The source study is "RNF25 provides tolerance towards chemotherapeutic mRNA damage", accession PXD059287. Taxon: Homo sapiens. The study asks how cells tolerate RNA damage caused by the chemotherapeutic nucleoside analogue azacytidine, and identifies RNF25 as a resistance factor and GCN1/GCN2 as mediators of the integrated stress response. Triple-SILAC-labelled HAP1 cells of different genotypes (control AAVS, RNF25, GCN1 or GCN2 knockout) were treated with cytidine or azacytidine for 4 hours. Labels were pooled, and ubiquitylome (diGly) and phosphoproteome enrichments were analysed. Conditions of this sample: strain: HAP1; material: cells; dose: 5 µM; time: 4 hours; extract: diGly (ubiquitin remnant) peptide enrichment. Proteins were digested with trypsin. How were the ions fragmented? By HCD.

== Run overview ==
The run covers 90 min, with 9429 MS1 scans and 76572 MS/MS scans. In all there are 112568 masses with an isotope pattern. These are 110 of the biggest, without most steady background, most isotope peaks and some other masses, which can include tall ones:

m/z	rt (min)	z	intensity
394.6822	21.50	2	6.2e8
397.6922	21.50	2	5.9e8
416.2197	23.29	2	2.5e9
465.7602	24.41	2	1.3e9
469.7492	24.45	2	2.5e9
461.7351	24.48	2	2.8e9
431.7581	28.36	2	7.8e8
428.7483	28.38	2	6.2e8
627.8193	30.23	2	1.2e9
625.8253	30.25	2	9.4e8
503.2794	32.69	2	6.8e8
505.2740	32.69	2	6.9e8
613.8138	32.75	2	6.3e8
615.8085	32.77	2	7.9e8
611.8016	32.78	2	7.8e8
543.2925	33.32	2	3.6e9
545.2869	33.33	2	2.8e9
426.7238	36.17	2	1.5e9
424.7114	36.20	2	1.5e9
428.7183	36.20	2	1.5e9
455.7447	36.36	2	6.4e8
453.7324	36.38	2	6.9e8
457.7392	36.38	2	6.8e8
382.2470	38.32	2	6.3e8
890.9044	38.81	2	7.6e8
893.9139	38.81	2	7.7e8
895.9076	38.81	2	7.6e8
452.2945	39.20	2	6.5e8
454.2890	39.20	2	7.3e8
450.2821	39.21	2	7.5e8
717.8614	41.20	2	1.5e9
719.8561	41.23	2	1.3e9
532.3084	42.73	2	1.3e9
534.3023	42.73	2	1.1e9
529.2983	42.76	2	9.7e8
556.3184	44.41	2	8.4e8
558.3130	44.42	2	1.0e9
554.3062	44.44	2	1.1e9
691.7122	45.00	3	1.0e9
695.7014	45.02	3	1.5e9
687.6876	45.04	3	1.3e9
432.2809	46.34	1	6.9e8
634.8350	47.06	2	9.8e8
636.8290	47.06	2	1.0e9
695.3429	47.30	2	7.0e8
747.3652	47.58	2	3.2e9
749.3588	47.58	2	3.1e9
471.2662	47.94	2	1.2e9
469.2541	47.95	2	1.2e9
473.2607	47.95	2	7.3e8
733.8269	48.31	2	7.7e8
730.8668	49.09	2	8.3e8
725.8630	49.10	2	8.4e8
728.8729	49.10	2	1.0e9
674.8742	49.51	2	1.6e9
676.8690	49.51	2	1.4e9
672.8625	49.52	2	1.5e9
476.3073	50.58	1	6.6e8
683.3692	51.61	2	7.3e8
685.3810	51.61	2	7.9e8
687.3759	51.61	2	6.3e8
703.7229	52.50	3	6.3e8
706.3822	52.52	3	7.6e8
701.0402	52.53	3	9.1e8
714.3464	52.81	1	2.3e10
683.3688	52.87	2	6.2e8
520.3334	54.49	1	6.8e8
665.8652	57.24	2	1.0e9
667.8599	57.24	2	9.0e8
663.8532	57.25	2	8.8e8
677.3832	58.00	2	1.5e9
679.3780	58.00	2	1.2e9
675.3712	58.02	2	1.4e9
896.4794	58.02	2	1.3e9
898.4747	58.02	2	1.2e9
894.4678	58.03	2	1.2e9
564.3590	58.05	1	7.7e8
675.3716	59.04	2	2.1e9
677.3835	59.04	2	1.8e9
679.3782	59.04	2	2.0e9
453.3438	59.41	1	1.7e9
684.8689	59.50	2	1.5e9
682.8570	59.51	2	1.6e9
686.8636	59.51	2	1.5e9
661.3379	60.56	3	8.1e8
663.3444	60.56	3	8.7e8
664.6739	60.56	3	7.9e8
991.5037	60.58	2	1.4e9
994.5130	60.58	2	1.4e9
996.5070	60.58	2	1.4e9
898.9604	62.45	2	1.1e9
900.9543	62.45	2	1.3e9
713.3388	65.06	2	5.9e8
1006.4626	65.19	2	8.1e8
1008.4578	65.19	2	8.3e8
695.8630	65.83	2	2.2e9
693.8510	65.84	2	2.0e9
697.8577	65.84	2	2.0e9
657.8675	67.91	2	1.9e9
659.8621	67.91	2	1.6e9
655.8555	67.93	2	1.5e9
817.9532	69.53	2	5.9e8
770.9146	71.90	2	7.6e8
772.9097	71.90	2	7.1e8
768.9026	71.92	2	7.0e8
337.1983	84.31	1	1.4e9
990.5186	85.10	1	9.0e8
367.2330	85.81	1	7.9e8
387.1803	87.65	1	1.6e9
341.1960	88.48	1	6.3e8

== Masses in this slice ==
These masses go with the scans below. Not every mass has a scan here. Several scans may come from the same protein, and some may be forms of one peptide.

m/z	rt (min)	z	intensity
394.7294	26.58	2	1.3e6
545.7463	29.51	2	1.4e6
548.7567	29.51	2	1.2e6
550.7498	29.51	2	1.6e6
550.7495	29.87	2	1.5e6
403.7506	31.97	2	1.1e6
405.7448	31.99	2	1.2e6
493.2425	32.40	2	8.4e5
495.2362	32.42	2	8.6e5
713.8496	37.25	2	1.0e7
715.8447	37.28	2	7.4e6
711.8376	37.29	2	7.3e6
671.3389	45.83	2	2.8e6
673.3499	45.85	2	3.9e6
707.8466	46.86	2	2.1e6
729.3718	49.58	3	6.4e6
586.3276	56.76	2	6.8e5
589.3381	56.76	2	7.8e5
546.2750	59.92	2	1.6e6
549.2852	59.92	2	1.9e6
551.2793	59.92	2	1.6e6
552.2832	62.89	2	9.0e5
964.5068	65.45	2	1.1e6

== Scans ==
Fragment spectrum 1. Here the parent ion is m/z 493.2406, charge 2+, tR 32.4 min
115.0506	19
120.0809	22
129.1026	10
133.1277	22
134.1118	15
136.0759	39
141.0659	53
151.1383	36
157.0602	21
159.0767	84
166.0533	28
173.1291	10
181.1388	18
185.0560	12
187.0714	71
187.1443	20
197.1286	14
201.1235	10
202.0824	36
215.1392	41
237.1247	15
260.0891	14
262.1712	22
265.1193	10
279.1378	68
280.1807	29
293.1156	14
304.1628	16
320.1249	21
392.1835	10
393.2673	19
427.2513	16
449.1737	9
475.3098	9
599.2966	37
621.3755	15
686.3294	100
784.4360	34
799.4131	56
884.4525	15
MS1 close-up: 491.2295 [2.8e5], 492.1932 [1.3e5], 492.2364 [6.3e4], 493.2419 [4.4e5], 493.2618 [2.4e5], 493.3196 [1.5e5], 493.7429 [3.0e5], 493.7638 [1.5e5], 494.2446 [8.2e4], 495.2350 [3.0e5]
Explained peaks:
120.08 → imm F
133.13 → y1-18
134.11 → y1-17
151.14 → y1
159.08 → a2
173.13 → internal-LS-28
187.07 → b2
201.12 → internal-LS
260.09 → internal-SGD
262.17 → y2-18
280.18 → y2
320.12 → internal-GDF
427.25 → y3
599.30 → y5
686.33 → y6
799.41 → y7
Candidate sequences:
  GELSGDFEK[Label:2H(4)] (high, 99%)
From: Annexin A6 (ANXA6, P08133)

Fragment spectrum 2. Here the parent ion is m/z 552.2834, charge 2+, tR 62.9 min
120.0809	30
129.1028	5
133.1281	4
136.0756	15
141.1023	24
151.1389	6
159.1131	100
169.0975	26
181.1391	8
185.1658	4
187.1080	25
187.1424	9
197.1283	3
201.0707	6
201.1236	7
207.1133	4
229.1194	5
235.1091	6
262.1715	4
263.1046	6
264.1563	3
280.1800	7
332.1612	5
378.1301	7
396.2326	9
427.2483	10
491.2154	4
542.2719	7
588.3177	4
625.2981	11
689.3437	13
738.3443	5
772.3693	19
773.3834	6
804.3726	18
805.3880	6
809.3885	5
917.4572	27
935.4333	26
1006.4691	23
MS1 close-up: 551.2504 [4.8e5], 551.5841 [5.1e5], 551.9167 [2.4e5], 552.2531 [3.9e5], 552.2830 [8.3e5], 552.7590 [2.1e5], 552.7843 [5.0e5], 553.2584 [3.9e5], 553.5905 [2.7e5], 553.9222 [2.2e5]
Explained peaks:
120.08 → imm F
133.13 → y1-18
151.14 → y1
159.11 → a2
169.10 → b2-18
187.11 → b2
201.12 → internal-LD-28
229.12 → internal-LD
235.11 → internal-DF-28
262.17 → y2-18
263.10 → internal-DF
280.18 → y2
378.13 → internal-DFD
427.25 → y3
491.22 → internal-LDFD
542.27 → y4
689.34 → y5
804.37 → y6
917.46 → y7
Candidate sequences:
  SVLDFDFEK[Label:2H(4)] (high, 99%)
From: Ubiquitin carboxyl-terminal hydrolase 39 (USP39, Q53GS9)

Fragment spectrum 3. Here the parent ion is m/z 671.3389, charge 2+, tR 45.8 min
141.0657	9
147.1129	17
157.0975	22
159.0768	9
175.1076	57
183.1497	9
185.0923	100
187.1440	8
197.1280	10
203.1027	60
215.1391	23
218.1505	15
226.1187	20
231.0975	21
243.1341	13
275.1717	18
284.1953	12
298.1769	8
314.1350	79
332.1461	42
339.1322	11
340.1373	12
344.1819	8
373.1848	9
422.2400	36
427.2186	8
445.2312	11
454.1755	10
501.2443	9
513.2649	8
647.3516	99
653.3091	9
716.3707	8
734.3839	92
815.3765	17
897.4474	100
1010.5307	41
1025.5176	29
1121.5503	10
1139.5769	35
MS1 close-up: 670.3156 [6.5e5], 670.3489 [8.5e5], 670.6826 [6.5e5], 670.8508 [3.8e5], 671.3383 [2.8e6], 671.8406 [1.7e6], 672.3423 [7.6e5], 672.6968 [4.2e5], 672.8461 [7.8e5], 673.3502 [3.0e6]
Explained peaks:
147.11 → y1
175.11 → a2
185.09 → b2-18
203.10 → b2
215.14 → internal-EL-28
218.15 → y2
226.12 → internal-PQ
231.10 → internal-TE
243.13 → internal-EL
275.17 → y3
314.14 → b3-18
332.15 → b3
344.18 → internal-TEL
373.18 → internal-PQF
422.24 → y4
427.22 → b4-18
445.23 → b4
501.24 → internal-PQFGA
647.35 → y6
716.37 → y7-18
734.38 → y7
897.45 → y8
1010.53 → y9
1139.58 → y10
Candidate sequences:
  TTELYSPQFGAK (high, 99%)
From: High affinity cAMP-specific and IBMX-insensitive 3',5'-cyclic phosphodiesterase 8A (PDE8A, O60658)

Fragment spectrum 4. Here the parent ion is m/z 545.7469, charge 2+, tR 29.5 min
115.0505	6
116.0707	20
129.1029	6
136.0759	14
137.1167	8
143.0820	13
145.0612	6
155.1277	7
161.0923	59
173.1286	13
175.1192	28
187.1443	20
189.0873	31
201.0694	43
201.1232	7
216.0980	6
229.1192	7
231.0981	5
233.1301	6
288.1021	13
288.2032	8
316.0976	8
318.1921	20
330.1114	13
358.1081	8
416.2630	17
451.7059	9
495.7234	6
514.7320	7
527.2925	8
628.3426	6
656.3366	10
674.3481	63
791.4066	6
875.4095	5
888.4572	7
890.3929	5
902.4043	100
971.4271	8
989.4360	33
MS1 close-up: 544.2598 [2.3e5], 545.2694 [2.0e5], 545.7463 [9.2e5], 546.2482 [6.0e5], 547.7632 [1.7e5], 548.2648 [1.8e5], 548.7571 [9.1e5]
Explained peaks:
161.09 → a2
175.12 → y1
189.09 → b2
288.10 → internal-SC[+125.0477]-28
288.20 → y2
316.10 → internal-SC[+125.0477]
330.11 → internal-C[+125.0477]E-28
358.11 → internal-C[+125.0477]E
416.26 → y3
451.71 → y6^2+
527.29 → y4-18
656.34 → y5-18
674.35 → y5
902.40 → y6
971.43 → y7-18
989.44 → y7
Candidate sequences:
  TSC[+125.0477]EEQIR (fairly high, 90%)
From: Roquin-2 (RC3H2, Q9HBD1)

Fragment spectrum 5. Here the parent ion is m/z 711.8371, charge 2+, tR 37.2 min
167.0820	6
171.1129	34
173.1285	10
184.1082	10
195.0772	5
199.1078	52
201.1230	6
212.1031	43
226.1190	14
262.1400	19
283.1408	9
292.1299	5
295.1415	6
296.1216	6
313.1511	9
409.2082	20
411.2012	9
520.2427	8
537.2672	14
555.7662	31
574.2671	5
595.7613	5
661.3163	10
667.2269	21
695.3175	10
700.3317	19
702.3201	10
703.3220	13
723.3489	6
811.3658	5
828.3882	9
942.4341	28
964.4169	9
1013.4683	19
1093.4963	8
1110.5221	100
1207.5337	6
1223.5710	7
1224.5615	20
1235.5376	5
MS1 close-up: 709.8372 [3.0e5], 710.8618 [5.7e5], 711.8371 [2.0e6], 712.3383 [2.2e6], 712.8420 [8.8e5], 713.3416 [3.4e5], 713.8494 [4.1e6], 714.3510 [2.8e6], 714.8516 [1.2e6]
Explained peaks:
171.11 → a2
184.11 → internal-PN-28
199.11 → b2
212.10 → internal-PN
262.14 → y2
283.14 → internal-NPA
292.13 → internal-QY
295.14 → b3-18
296.12 → b3-17
313.15 → b3
409.21 → y3
411.20 → internal-PANQ
520.24 → y4-17
537.27 → y4
555.77 → y9^2+
661.32 → y11^2+
700.33 → y5
702.32 → internal-PANQYQ
703.32 → p-17^2+
723.35 → b7
811.37 → y6-17
828.39 → y6
942.43 → y7
1013.47 → y8
1093.50 → y9-17
1110.52 → y9
1207.53 → y10-17
1224.56 → y10
Candidate sequences:
  TPNPANQYQFDK (high, 99%)
From: THO complex subunit 5 (THOC5, Q13769)

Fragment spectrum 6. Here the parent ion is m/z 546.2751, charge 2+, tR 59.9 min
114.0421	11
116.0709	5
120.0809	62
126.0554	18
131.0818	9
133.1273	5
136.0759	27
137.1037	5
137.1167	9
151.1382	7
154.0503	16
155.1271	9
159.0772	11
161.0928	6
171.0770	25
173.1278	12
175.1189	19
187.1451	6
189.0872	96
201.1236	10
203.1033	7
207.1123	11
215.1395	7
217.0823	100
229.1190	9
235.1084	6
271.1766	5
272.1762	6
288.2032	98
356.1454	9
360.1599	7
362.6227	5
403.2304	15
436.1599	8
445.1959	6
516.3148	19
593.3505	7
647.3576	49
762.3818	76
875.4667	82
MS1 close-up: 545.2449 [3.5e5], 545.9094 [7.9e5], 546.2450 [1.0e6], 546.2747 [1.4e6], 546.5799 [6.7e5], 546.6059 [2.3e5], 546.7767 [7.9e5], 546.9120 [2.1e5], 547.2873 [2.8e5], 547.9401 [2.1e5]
Explained peaks:
175.12 → y1
189.09 → a2
201.12 → internal-LD-28
217.08 → b2
229.12 → internal-LD
271.18 → y2-17
288.20 → y2
360.16 → internal-LDM
403.23 → y3
445.20 → b4
516.31 → y4
647.36 → y5
762.38 → y6
875.47 → y7
Candidate sequences:
  SELDMLDIR (high, 99%)
From: Annexin A6 (ANXA6, P08133)

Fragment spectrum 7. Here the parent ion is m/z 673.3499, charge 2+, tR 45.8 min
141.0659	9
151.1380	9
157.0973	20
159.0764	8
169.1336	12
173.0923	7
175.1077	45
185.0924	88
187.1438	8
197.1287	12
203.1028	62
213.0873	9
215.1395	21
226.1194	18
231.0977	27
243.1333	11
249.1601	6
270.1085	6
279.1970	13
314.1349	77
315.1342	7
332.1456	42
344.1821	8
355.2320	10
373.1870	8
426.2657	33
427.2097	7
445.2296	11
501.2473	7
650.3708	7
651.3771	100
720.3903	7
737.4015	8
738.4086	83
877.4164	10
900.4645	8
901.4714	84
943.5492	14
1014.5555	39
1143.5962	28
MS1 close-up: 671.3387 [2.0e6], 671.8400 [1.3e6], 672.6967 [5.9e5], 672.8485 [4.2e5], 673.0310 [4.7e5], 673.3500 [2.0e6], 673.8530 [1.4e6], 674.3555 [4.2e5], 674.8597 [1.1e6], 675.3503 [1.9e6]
Relative to scan 3, the neutral mass is about 4.02 Da heavier. The peaks in common include that scan's b2, b3 and b4. Moved by the same mass: that scan's y1 to 151.14, y3 to 279.20, y4 to 426.27, y6 to 651.38, y7 to 738.41.
Explained peaks:
151.14 → y1
175.11 → a2
185.09 → b2-18
203.10 → b2
213.09 → internal-TE-18
215.14 → internal-EL-28
226.12 → internal-PQ
231.10 → internal-TE
243.13 → internal-EL
279.20 → y3
314.13 → b3-18
332.15 → b3
344.18 → internal-TEL
373.19 → internal-PQF
426.27 → y4
445.23 → b4
501.25 → internal-PQFGA
651.38 → y6
738.41 → y7
901.47 → y8
1014.56 → y9
1143.60 → y10
Candidate sequences:
  TTELYSPQFGAK[Label:2H(4)] (high, 99%)
From: High affinity cAMP-specific and IBMX-insensitive 3',5'-cyclic phosphodiesterase 8A (PDE8A, O60658)

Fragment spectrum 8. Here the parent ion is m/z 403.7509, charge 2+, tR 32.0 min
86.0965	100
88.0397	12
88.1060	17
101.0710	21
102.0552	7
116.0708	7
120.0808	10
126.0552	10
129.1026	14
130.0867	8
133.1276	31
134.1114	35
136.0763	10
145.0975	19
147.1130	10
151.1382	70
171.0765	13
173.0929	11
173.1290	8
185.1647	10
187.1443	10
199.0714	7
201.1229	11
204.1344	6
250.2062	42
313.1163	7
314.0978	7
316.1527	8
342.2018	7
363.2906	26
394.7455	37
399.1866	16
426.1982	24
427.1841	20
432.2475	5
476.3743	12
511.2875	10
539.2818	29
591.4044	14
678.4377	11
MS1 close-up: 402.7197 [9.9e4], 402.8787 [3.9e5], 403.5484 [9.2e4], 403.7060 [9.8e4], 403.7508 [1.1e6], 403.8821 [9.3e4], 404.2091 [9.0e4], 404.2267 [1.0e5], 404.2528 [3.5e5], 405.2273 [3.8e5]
Explained peaks:
86.10 → imm L/I
88.04 → imm D
101.07 → a1
133.13 → y1-18
134.11 → y1-17
151.14 → y1
199.07 → b2-17
250.21 → y2
313.12 → b3-18
314.10 → b3-17
316.15 → internal-SDL
342.20 → internal-DLL
363.29 → y3
394.75 → p-18^2+
426.20 → b4-18
427.18 → b4-17
476.37 → y4
539.28 → b5-18
591.40 → y5
678.44 → y6
Candidate sequences:
  QSDLLVK[Label:2H(4)] (high, 99%)
From: Exosome complex component RRP45 (EXOSC9, Q06265)

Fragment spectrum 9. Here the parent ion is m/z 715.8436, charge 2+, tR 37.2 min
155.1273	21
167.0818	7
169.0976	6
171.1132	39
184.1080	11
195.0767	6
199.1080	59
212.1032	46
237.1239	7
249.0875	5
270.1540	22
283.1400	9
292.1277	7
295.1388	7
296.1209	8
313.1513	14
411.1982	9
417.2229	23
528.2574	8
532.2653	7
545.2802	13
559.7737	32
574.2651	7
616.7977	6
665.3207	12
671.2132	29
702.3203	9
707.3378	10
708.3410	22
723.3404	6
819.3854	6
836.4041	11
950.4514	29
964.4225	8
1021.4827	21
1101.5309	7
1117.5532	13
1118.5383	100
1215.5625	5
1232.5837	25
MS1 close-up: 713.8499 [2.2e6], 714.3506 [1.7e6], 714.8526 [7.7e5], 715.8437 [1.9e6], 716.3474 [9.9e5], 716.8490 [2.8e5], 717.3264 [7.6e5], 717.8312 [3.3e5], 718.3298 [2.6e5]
Compared with scan 5, the neutral mass is about 8.01 Da heavier. The peaks in common include that scan's b2, b3 and b7. Moved by the same mass: that scan's y2 to 270.15, y3 to 417.22, y4 to 545.28, y5 to 708.34, y6 to 836.40.
Explained peaks:
155.13 → y1
169.10 → internal-PA
171.11 → a2
184.11 → internal-PN-28
199.11 → b2
212.10 → internal-PN
270.15 → y2
283.14 → internal-NPA
292.13 → internal-QY
295.14 → b3-18
296.12 → b3-17
313.15 → b3
411.20 → internal-PANQ
417.22 → y3
528.26 → y4-17
545.28 → y4
559.77 → y9^2+
574.27 → internal-PANQY
616.80 → y10^2+
665.32 → y11^2+
702.32 → internal-PANQYQ
707.34 → p-17^2+
708.34 → y5
723.34 → b7
819.39 → y6-17
836.40 → y6
950.45 → y7
1021.48 → y8
1118.54 → y9
1215.56 → y10-17
1232.58 → y10
Candidate sequences:
  TPNPANQYQFDK[Label:13C(6)15N(2)] (high, 99%)
From: THO complex subunit 5 (THOC5, Q13769)

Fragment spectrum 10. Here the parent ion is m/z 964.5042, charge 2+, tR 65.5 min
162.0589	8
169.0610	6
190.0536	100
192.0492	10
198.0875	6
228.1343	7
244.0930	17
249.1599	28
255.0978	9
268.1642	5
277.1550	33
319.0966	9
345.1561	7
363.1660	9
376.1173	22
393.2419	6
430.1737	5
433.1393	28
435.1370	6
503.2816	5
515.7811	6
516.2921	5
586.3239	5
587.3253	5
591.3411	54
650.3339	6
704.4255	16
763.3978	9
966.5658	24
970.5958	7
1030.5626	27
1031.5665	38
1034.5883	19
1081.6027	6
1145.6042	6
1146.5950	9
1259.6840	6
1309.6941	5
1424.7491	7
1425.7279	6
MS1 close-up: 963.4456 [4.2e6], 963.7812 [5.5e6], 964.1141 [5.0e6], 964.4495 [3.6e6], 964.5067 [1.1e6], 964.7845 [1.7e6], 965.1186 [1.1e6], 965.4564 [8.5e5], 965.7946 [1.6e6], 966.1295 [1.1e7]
Explained peaks:
249.16 → a2
277.16 → b2
393.24 → y4
591.34 → y6
704.43 → y7
1309.69 → y12
Candidate sequences:
  YLVQDTDEFILPTGANK[Label:2H(4)] (fairly high, 90%)
From: Mitochondrial import inner membrane translocase subunit Tim23B (TIMM23B, Q5SRD1) (or a close relative)

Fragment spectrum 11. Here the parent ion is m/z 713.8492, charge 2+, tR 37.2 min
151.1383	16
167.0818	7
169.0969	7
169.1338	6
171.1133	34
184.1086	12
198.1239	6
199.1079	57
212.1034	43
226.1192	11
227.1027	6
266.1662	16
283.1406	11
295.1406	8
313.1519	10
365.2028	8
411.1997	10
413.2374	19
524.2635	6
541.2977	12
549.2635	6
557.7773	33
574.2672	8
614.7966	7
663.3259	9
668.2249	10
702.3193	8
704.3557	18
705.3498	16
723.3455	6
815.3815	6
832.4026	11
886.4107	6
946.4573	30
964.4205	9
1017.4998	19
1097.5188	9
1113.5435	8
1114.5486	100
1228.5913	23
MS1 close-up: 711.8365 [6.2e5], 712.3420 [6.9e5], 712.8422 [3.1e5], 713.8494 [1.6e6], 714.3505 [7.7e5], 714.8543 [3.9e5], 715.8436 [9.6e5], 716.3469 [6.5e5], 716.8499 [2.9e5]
Against scan 5, this peptide measures about 4.02 Da heavier. Shared peaks include that scan's b2, b3 and b7. Moved by the same mass: that scan's y2 to 266.17, y3 to 413.24, y4 to 541.30, y5 to 704.36, y6 to 832.40.
Explained peaks:
151.14 → y1
169.10 → internal-PA
171.11 → a2
184.11 → internal-PN-28
199.11 → b2
212.10 → internal-PN
266.17 → y2
283.14 → internal-NPA
295.14 → b3-18
313.15 → b3
411.20 → internal-PANQ
413.24 → y3
524.26 → y4-17
541.30 → y4
549.26 → y9-17^2+
557.78 → y9^2+
574.27 → internal-PANQY
614.80 → y10^2+
663.33 → y11^2+
702.32 → internal-PANQYQ
704.36 → y5
723.35 → b7
815.38 → y6-17
832.40 → y6
886.41 → b8
946.46 → y7
1017.50 → y8
1097.52 → y9-17
1114.55 → y9
1228.59 → y10
Candidate sequences:
  TPNPANQYQFDK[Label:2H(4)] (high, 99%)
From: THO complex subunit 5 (THOC5, Q13769)

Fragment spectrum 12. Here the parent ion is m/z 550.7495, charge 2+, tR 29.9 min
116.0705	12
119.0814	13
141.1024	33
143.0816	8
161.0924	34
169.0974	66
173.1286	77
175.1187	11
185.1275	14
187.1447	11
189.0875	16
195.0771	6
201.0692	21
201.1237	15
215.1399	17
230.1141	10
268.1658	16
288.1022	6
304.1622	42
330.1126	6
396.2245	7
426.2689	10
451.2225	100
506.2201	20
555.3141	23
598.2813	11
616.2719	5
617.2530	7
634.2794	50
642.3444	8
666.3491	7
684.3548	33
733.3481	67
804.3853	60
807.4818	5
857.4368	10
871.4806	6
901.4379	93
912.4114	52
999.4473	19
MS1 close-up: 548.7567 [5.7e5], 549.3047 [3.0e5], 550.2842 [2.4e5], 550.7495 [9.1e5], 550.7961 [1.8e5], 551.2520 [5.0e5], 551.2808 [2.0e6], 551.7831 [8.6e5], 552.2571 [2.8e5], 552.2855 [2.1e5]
Compared with scan 4, the neutral mass is about 10.01 Da heavier. The peaks in common include scan 4's b2. Moved by the same mass: that scan's y1 to 185.13, y3 to 426.27, y5 to 684.35, y6 to 912.41, y7 to 999.45.
Explained peaks:
161.09 → a2
185.13 → y1
189.09 → b2
426.27 → y3
555.31 → y4
666.35 → y5-18
684.35 → y5
912.41 → y6
999.45 → y7
Candidate sequences:
  TSC[+125.0477]EEQIR[+10.0083] (fairly high, 90%)
From: Roquin-2 (RC3H2, Q9HBD1)

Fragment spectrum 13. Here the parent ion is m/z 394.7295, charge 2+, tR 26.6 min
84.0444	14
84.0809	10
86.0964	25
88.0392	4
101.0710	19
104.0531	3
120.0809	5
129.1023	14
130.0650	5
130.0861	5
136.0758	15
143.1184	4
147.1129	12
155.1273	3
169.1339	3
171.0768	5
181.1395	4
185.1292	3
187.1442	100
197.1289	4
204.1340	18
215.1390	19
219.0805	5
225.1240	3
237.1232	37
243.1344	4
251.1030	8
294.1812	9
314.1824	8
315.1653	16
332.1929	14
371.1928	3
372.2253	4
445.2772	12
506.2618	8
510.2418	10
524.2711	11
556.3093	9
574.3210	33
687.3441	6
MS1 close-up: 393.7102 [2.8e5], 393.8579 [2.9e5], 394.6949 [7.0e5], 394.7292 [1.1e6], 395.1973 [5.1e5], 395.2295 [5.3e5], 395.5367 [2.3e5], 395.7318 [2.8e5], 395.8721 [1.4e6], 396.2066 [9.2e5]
Explained peaks:
84.04 → imm E-18
84.08 → imm K-17
86.10 → imm L/I
101.07 → imm Q
129.10 → y1-18
130.09 → y1-17
147.11 → y1
187.14 → a2
197.13 → b2-18
204.13 → y2
215.14 → b2
225.12 → internal-LE-18
243.13 → internal-LE
314.18 → y3-18
315.17 → y3-17
332.19 → y3
371.19 → internal-EIQ
445.28 → y4
556.31 → y5-18
574.32 → y5
Candidate sequences:
  TLEIQGK (high, 99%)
From: Ras-related protein Rab-43 (RAB43, Q86YS6)

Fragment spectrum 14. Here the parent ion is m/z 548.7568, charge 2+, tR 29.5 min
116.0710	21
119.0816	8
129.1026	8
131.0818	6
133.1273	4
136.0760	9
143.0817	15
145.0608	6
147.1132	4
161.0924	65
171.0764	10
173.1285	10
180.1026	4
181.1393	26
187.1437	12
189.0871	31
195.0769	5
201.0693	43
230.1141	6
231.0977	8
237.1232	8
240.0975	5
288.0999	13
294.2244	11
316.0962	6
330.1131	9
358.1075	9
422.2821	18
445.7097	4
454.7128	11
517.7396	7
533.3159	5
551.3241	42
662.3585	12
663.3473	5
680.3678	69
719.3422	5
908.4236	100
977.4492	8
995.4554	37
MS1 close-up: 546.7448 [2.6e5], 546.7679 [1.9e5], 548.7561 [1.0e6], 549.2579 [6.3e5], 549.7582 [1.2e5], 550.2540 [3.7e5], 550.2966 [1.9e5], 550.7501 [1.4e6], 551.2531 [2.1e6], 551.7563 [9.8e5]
Against scan 4, the neutral mass is about 6.02 Da heavier. Shared peaks include scan 4's b2. Moved by the same mass: that scan's y1 to 181.14, y2 to 294.22, y3 to 422.28, y5 to 680.37, y6 to 908.42.
Explained peaks:
161.09 → a2
171.08 → b2-18
181.14 → y1
189.09 → b2
288.10 → internal-SC[+125.0477]-28
294.22 → y2
316.10 → internal-SC[+125.0477]
330.11 → internal-C[+125.0477]E-28
358.11 → internal-C[+125.0477]E
422.28 → y3
445.71 → y6-18^2+
454.71 → y6^2+
533.32 → y4-18
551.32 → y4
662.36 → y5-18
663.35 → y5-17
680.37 → y5
908.42 → y6
977.45 → y7-18
995.46 → y7
Candidate sequences:
  TSC[+125.0477]EEQIR[+6.0201] (fairly high, 90%)
From: Roquin-2 (RC3H2, Q9HBD1)

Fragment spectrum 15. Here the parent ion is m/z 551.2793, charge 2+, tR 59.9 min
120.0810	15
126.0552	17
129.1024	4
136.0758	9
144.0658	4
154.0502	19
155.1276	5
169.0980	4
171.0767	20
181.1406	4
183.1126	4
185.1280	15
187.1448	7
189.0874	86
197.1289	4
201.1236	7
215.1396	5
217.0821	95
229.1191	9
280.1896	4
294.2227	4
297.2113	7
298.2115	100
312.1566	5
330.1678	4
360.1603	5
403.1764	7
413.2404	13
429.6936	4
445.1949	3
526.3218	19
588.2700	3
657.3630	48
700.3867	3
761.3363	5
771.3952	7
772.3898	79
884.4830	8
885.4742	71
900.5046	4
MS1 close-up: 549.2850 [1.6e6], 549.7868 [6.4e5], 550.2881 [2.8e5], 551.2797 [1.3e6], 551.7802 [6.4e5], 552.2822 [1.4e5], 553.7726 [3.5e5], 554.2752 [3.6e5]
Compared with scan 6, this peptide measures about 10.01 Da heavier. Recurring here: scan 6's b2 and b4. Moved by the same mass: scan 6's y1 to 185.13, y2 to 298.21, y3 to 413.24, y4 to 526.32, y5 to 657.36.
Explained peaks:
185.13 → y1
189.09 → a2
201.12 → internal-LD-28
217.08 → b2
229.12 → internal-LD
298.21 → y2
312.16 → b3-18
330.17 → b3
360.16 → internal-LDM
413.24 → y3
445.19 → b4
526.32 → y4
657.36 → y5
772.39 → y6
885.47 → y7
Candidate sequences:
  SELDMLDIR[Label:13C(6)15N(4)] (high, 99%)
From: Annexin A6 (ANXA6, P08133)

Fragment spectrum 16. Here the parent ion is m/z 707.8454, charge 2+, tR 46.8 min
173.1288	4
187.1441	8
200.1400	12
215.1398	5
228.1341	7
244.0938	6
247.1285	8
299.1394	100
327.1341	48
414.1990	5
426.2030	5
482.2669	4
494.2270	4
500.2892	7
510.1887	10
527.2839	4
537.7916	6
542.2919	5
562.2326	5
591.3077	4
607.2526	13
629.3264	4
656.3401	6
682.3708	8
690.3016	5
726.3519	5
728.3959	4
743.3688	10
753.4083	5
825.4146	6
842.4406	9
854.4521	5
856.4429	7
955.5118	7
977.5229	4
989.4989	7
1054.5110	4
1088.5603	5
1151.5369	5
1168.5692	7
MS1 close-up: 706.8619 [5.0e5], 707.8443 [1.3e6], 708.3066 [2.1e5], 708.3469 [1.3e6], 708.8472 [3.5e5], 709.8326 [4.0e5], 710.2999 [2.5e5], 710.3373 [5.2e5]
Explained peaks:
200.14 → internal-NI-28
228.13 → internal-NI
244.09 → internal-EN
247.13 → y2
299.14 → a2
327.13 → b2
414.20 → internal-GLEN
426.20 → b3
542.29 → internal-K[GG]GLE
989.50 → y8
1054.51 → b8
1088.56 → y9
1151.54 → b9-17
1168.57 → b9
Candidate sequences:
  YYVSK[GG]GLENID (fairly high, 90%)
From: NADH dehydrogenase [ubiquinone] 1 alpha subcomplex subunit 1 (NDUFA1, O15239)

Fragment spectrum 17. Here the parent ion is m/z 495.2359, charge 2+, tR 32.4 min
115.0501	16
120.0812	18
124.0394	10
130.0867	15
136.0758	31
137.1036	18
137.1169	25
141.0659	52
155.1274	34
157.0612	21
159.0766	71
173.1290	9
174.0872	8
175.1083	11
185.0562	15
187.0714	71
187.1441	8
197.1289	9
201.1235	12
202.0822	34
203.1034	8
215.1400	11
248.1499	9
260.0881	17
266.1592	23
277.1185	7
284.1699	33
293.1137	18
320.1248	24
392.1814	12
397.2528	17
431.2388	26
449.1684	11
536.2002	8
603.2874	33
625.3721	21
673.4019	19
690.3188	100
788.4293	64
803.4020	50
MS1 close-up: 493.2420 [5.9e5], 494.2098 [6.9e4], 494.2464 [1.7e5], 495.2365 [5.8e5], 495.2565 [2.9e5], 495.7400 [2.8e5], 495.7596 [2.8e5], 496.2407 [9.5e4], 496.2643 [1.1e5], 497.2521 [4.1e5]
Compared with scan 1, the neutral mass is about 3.99 Da heavier. Recurring here: that scan's b2. Moved by the same mass: that scan's y1 to 155.13, y2 to 284.17, y3 to 431.24, y5 to 603.29, y6 to 690.32.
Explained peaks:
120.08 → imm F
137.12 → y1-18
155.13 → y1
159.08 → a2
173.13 → internal-LS-28
187.07 → b2
201.12 → internal-LS
260.09 → internal-SGD
266.16 → y2-18
277.12 → internal-FE
284.17 → y2
320.12 → internal-GDF
431.24 → y3
449.17 → internal-GDFE
603.29 → y5
690.32 → y6
803.40 → y7
Candidate sequences:
  GELSGDFEK[Label:13C(6)15N(2)] (high, 99%)
From: Annexin A6 (ANXA6, P08133)

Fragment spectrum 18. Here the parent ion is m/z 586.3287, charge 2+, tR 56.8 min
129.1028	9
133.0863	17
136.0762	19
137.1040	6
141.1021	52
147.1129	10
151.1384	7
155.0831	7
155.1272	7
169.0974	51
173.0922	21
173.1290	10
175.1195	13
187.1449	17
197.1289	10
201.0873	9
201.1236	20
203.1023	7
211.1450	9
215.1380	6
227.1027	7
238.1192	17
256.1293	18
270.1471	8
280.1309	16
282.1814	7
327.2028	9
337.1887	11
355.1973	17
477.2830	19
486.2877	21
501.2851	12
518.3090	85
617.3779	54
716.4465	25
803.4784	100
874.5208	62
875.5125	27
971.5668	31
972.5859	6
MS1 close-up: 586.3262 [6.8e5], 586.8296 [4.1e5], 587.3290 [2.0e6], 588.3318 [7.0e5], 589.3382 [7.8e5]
Explained peaks:
141.10 → internal-AP-28
169.10 → internal-AP
173.09 → a2
175.12 → y1
197.13 → internal-VP
201.09 → b2
238.12 → internal-PAS-18
256.13 → internal-PAS
270.15 → a3
280.13 → b3-18
355.20 → internal-PASV
477.28 → y9-18^2+
486.29 → y9^2+
501.29 → y4-17
518.31 → y4
617.38 → y5
716.45 → y6
803.48 → y7
874.52 → y8
971.57 → y9
Candidate sequences:
  EAPASVVPFVR (high, 99%)
From: Ubiquitin carboxyl-terminal hydrolase 39 (USP39, Q53GS9)

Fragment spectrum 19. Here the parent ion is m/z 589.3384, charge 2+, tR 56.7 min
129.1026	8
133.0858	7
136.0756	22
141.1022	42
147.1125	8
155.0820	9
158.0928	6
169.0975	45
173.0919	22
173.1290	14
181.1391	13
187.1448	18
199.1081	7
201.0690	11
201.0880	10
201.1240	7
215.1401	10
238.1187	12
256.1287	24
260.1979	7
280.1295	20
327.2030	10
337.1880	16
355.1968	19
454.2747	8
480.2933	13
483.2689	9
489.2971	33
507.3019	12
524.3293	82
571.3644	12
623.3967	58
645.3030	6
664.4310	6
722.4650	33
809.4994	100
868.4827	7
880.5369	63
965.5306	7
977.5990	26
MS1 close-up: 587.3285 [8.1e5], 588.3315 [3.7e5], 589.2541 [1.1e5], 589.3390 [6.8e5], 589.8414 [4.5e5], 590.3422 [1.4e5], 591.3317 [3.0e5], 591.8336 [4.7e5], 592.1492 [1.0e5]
Against scan 18, the neutral mass is about 6.02 Da heavier. Shared peaks include scan 18's b2. Shifted by that mass: scan 18's y1 to 181.14, y4 to 524.33, y5 to 623.40, y6 to 722.47, y7 to 809.50.
Explained peaks:
141.10 → internal-AP-28
169.10 → internal-AP
173.09 → a2
181.14 → y1
201.09 → b2
238.12 → internal-PAS-18
256.13 → internal-PAS
280.13 → b3-18
355.20 → internal-PASV
480.29 → y9-18^2+
489.30 → y9^2+
507.30 → y4-17
524.33 → y4
623.40 → y5
722.47 → y6
809.50 → y7
880.54 → y8
977.60 → y9
Candidate sequences:
  EAPASVVPFVR[Label:13C(6)] (high, 99%)
From: Ubiquitin carboxyl-terminal hydrolase 39 (USP39, Q53GS9)

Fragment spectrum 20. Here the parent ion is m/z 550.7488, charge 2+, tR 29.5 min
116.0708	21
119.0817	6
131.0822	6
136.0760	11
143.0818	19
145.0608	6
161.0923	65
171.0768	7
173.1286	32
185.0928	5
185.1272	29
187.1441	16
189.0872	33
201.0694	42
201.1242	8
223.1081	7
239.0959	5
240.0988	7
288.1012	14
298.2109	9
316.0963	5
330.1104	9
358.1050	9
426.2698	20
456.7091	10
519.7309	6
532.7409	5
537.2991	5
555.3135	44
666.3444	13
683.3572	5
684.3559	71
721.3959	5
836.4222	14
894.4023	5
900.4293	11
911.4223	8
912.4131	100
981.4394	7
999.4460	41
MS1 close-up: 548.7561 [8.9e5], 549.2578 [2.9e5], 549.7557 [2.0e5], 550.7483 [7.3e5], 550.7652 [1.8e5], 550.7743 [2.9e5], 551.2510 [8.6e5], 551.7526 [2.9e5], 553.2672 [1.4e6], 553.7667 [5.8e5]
The same precursor as scan 12 and at about the same time. The peaks in common include scan 12's b2, y1, y3, y4, y5, y6 and y7.
Explained peaks:
161.09 → a2
171.08 → b2-18
185.13 → y1
189.09 → b2
288.10 → internal-SC[+125.0477]-28
298.21 → y2
316.10 → internal-SC[+125.0477]
330.11 → internal-C[+125.0477]E-28
358.11 → internal-C[+125.0477]E
426.27 → y3
456.71 → y6^2+
537.30 → y4-18
555.31 → y4
666.34 → y5-18
684.36 → y5
894.40 → y6-18
912.41 → y6
981.44 → y7-18
999.45 → y7
Candidate sequences:
  TSC[+125.0477]EEQIR[+10.0083] (fairly high, 90%)
From: Roquin-2 (RC3H2, Q9HBD1)

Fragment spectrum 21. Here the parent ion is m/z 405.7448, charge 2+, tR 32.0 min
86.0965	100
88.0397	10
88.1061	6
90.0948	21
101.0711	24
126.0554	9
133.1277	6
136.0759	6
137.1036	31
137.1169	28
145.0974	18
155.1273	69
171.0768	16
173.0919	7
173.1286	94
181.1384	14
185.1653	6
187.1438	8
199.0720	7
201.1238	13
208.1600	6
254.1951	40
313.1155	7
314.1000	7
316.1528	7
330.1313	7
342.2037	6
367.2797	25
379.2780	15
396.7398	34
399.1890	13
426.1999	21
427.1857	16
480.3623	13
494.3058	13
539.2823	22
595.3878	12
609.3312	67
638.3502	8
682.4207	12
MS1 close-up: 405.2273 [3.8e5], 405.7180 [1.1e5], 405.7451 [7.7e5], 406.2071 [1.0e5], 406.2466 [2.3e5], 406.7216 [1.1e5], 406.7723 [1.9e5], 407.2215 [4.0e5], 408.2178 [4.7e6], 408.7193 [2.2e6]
Relative to scan 8, the neutral mass is about 3.99 Da heavier. Shifted by that mass: scan 8's y1 to 155.13, y2 to 254.20, y3 to 367.28, y4 to 480.36, y5 to 595.39.
Explained peaks:
86.10 → imm L/I
88.04 → imm D
101.07 → a1
137.12 → y1-18
155.13 → y1
199.07 → b2-17
254.20 → y2
313.12 → b3-18
314.10 → b3-17
342.20 → internal-DLL
367.28 → y3
396.74 → p-18^2+
426.20 → b4-18
427.19 → b4-17
480.36 → y4
539.28 → b5-18
595.39 → y5
638.35 → b6-18
682.42 → y6
Candidate sequences:
  QSDLLVK[Label:13C(6)15N(2)] (high, 99%)
From: Exosome complex component RRP45 (EXOSC9, Q06265)

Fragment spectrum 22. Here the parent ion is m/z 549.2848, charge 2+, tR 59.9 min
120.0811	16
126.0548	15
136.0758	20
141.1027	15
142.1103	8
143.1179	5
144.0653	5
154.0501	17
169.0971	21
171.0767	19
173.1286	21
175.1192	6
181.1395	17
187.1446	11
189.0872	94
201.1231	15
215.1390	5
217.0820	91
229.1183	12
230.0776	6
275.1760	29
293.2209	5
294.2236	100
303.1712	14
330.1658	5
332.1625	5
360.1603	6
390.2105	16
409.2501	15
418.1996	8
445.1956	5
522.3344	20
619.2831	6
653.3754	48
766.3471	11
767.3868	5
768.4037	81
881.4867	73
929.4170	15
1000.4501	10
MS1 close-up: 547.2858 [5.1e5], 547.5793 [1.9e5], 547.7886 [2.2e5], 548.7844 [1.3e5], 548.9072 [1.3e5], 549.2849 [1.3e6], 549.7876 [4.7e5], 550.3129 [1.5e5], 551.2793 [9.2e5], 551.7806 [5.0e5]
Against scan 6, the neutral mass is about 6.02 Da heavier. Shared peaks include that scan's b2 and b4. Shifted by that mass: scan 6's y1 to 181.14, y2 to 294.22, y3 to 409.25, y4 to 522.33, y5 to 653.38.
Explained peaks:
181.14 → y1
189.09 → a2
201.12 → internal-LD-28
217.08 → b2
229.12 → internal-LD
294.22 → y2
330.17 → b3
360.16 → internal-LDM
409.25 → y3
445.20 → b4
522.33 → y4
653.38 → y5
768.40 → y6
881.49 → y7
Candidate sequences:
  SELDMLDIR[Label:13C(6)] (high, 99%)
From: Annexin A6 (ANXA6, P08133)

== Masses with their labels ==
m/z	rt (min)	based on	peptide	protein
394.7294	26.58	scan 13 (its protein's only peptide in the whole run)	TLEIQGK	RAB43 (rests on one peptide)
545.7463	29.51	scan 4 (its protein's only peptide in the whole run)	TSC[+125.0477]EEQIR	RC3H2 (rests on one peptide)
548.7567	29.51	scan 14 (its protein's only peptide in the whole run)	TSC[+125.0477]EEQIR[+6.0201]	RC3H2 (rests on one peptide)
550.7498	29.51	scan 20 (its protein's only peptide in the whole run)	TSC[+125.0477]EEQIR[+10.0083]	RC3H2 (rests on one peptide)
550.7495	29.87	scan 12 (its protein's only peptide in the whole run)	TSC[+125.0477]EEQIR[+10.0083]	RC3H2 (rests on one peptide)
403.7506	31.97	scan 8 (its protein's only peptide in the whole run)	QSDLLVK[Label:2H(4)]	EXOSC9 (rests on one peptide)
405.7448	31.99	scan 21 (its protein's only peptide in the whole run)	QSDLLVK[Label:13C(6)15N(2)]	EXOSC9 (rests on one peptide)
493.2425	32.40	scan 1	GELSGDFEK[Label:2H(4)]	ANXA6
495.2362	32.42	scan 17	GELSGDFEK[Label:13C(6)15N(2)]	ANXA6
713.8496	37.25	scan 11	TPNPANQYQFDK[Label:2H(4)]	THOC5
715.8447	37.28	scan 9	TPNPANQYQFDK[Label:13C(6)15N(2)]	THOC5
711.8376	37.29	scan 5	TPNPANQYQFDK	THOC5
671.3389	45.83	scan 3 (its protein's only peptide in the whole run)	TTELYSPQFGAK	PDE8A (rests on one peptide)
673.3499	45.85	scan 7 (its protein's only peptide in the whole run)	TTELYSPQFGAK[Label:2H(4)]	PDE8A (rests on one peptide)
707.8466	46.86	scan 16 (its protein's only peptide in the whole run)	YYVSK[GG]GLENID	NDUFA1 (rests on one peptide)
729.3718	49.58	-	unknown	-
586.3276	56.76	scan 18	EAPASVVPFVR	USP39
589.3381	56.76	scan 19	EAPASVVPFVR[Label:13C(6)]	USP39
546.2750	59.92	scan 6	SELDMLDIR	ANXA6
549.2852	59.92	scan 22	SELDMLDIR[Label:13C(6)]	ANXA6
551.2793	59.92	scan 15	SELDMLDIR[Label:13C(6)15N(4)]	ANXA6
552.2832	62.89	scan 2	SVLDFDFEK[Label:2H(4)]	USP39
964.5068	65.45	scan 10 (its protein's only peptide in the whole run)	YLVQDTDEFILPTGANK[Label:2H(4)]	TIMM23B (or a close relative) (rests on one peptide)

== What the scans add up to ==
- Scans 1, 6, 15, 17 and 22: 2 peptides of Annexin A6 (ANXA6, P08133). These scans cover residues 232-240 and 282-290 of its 673 residues.
- Scans 2, 18 and 19: 2 peptides of Ubiquitin carboxyl-terminal hydrolase 39 (USP39, Q53GS9). These scans cover residues 61-71 and 114-122 of its 565 residues.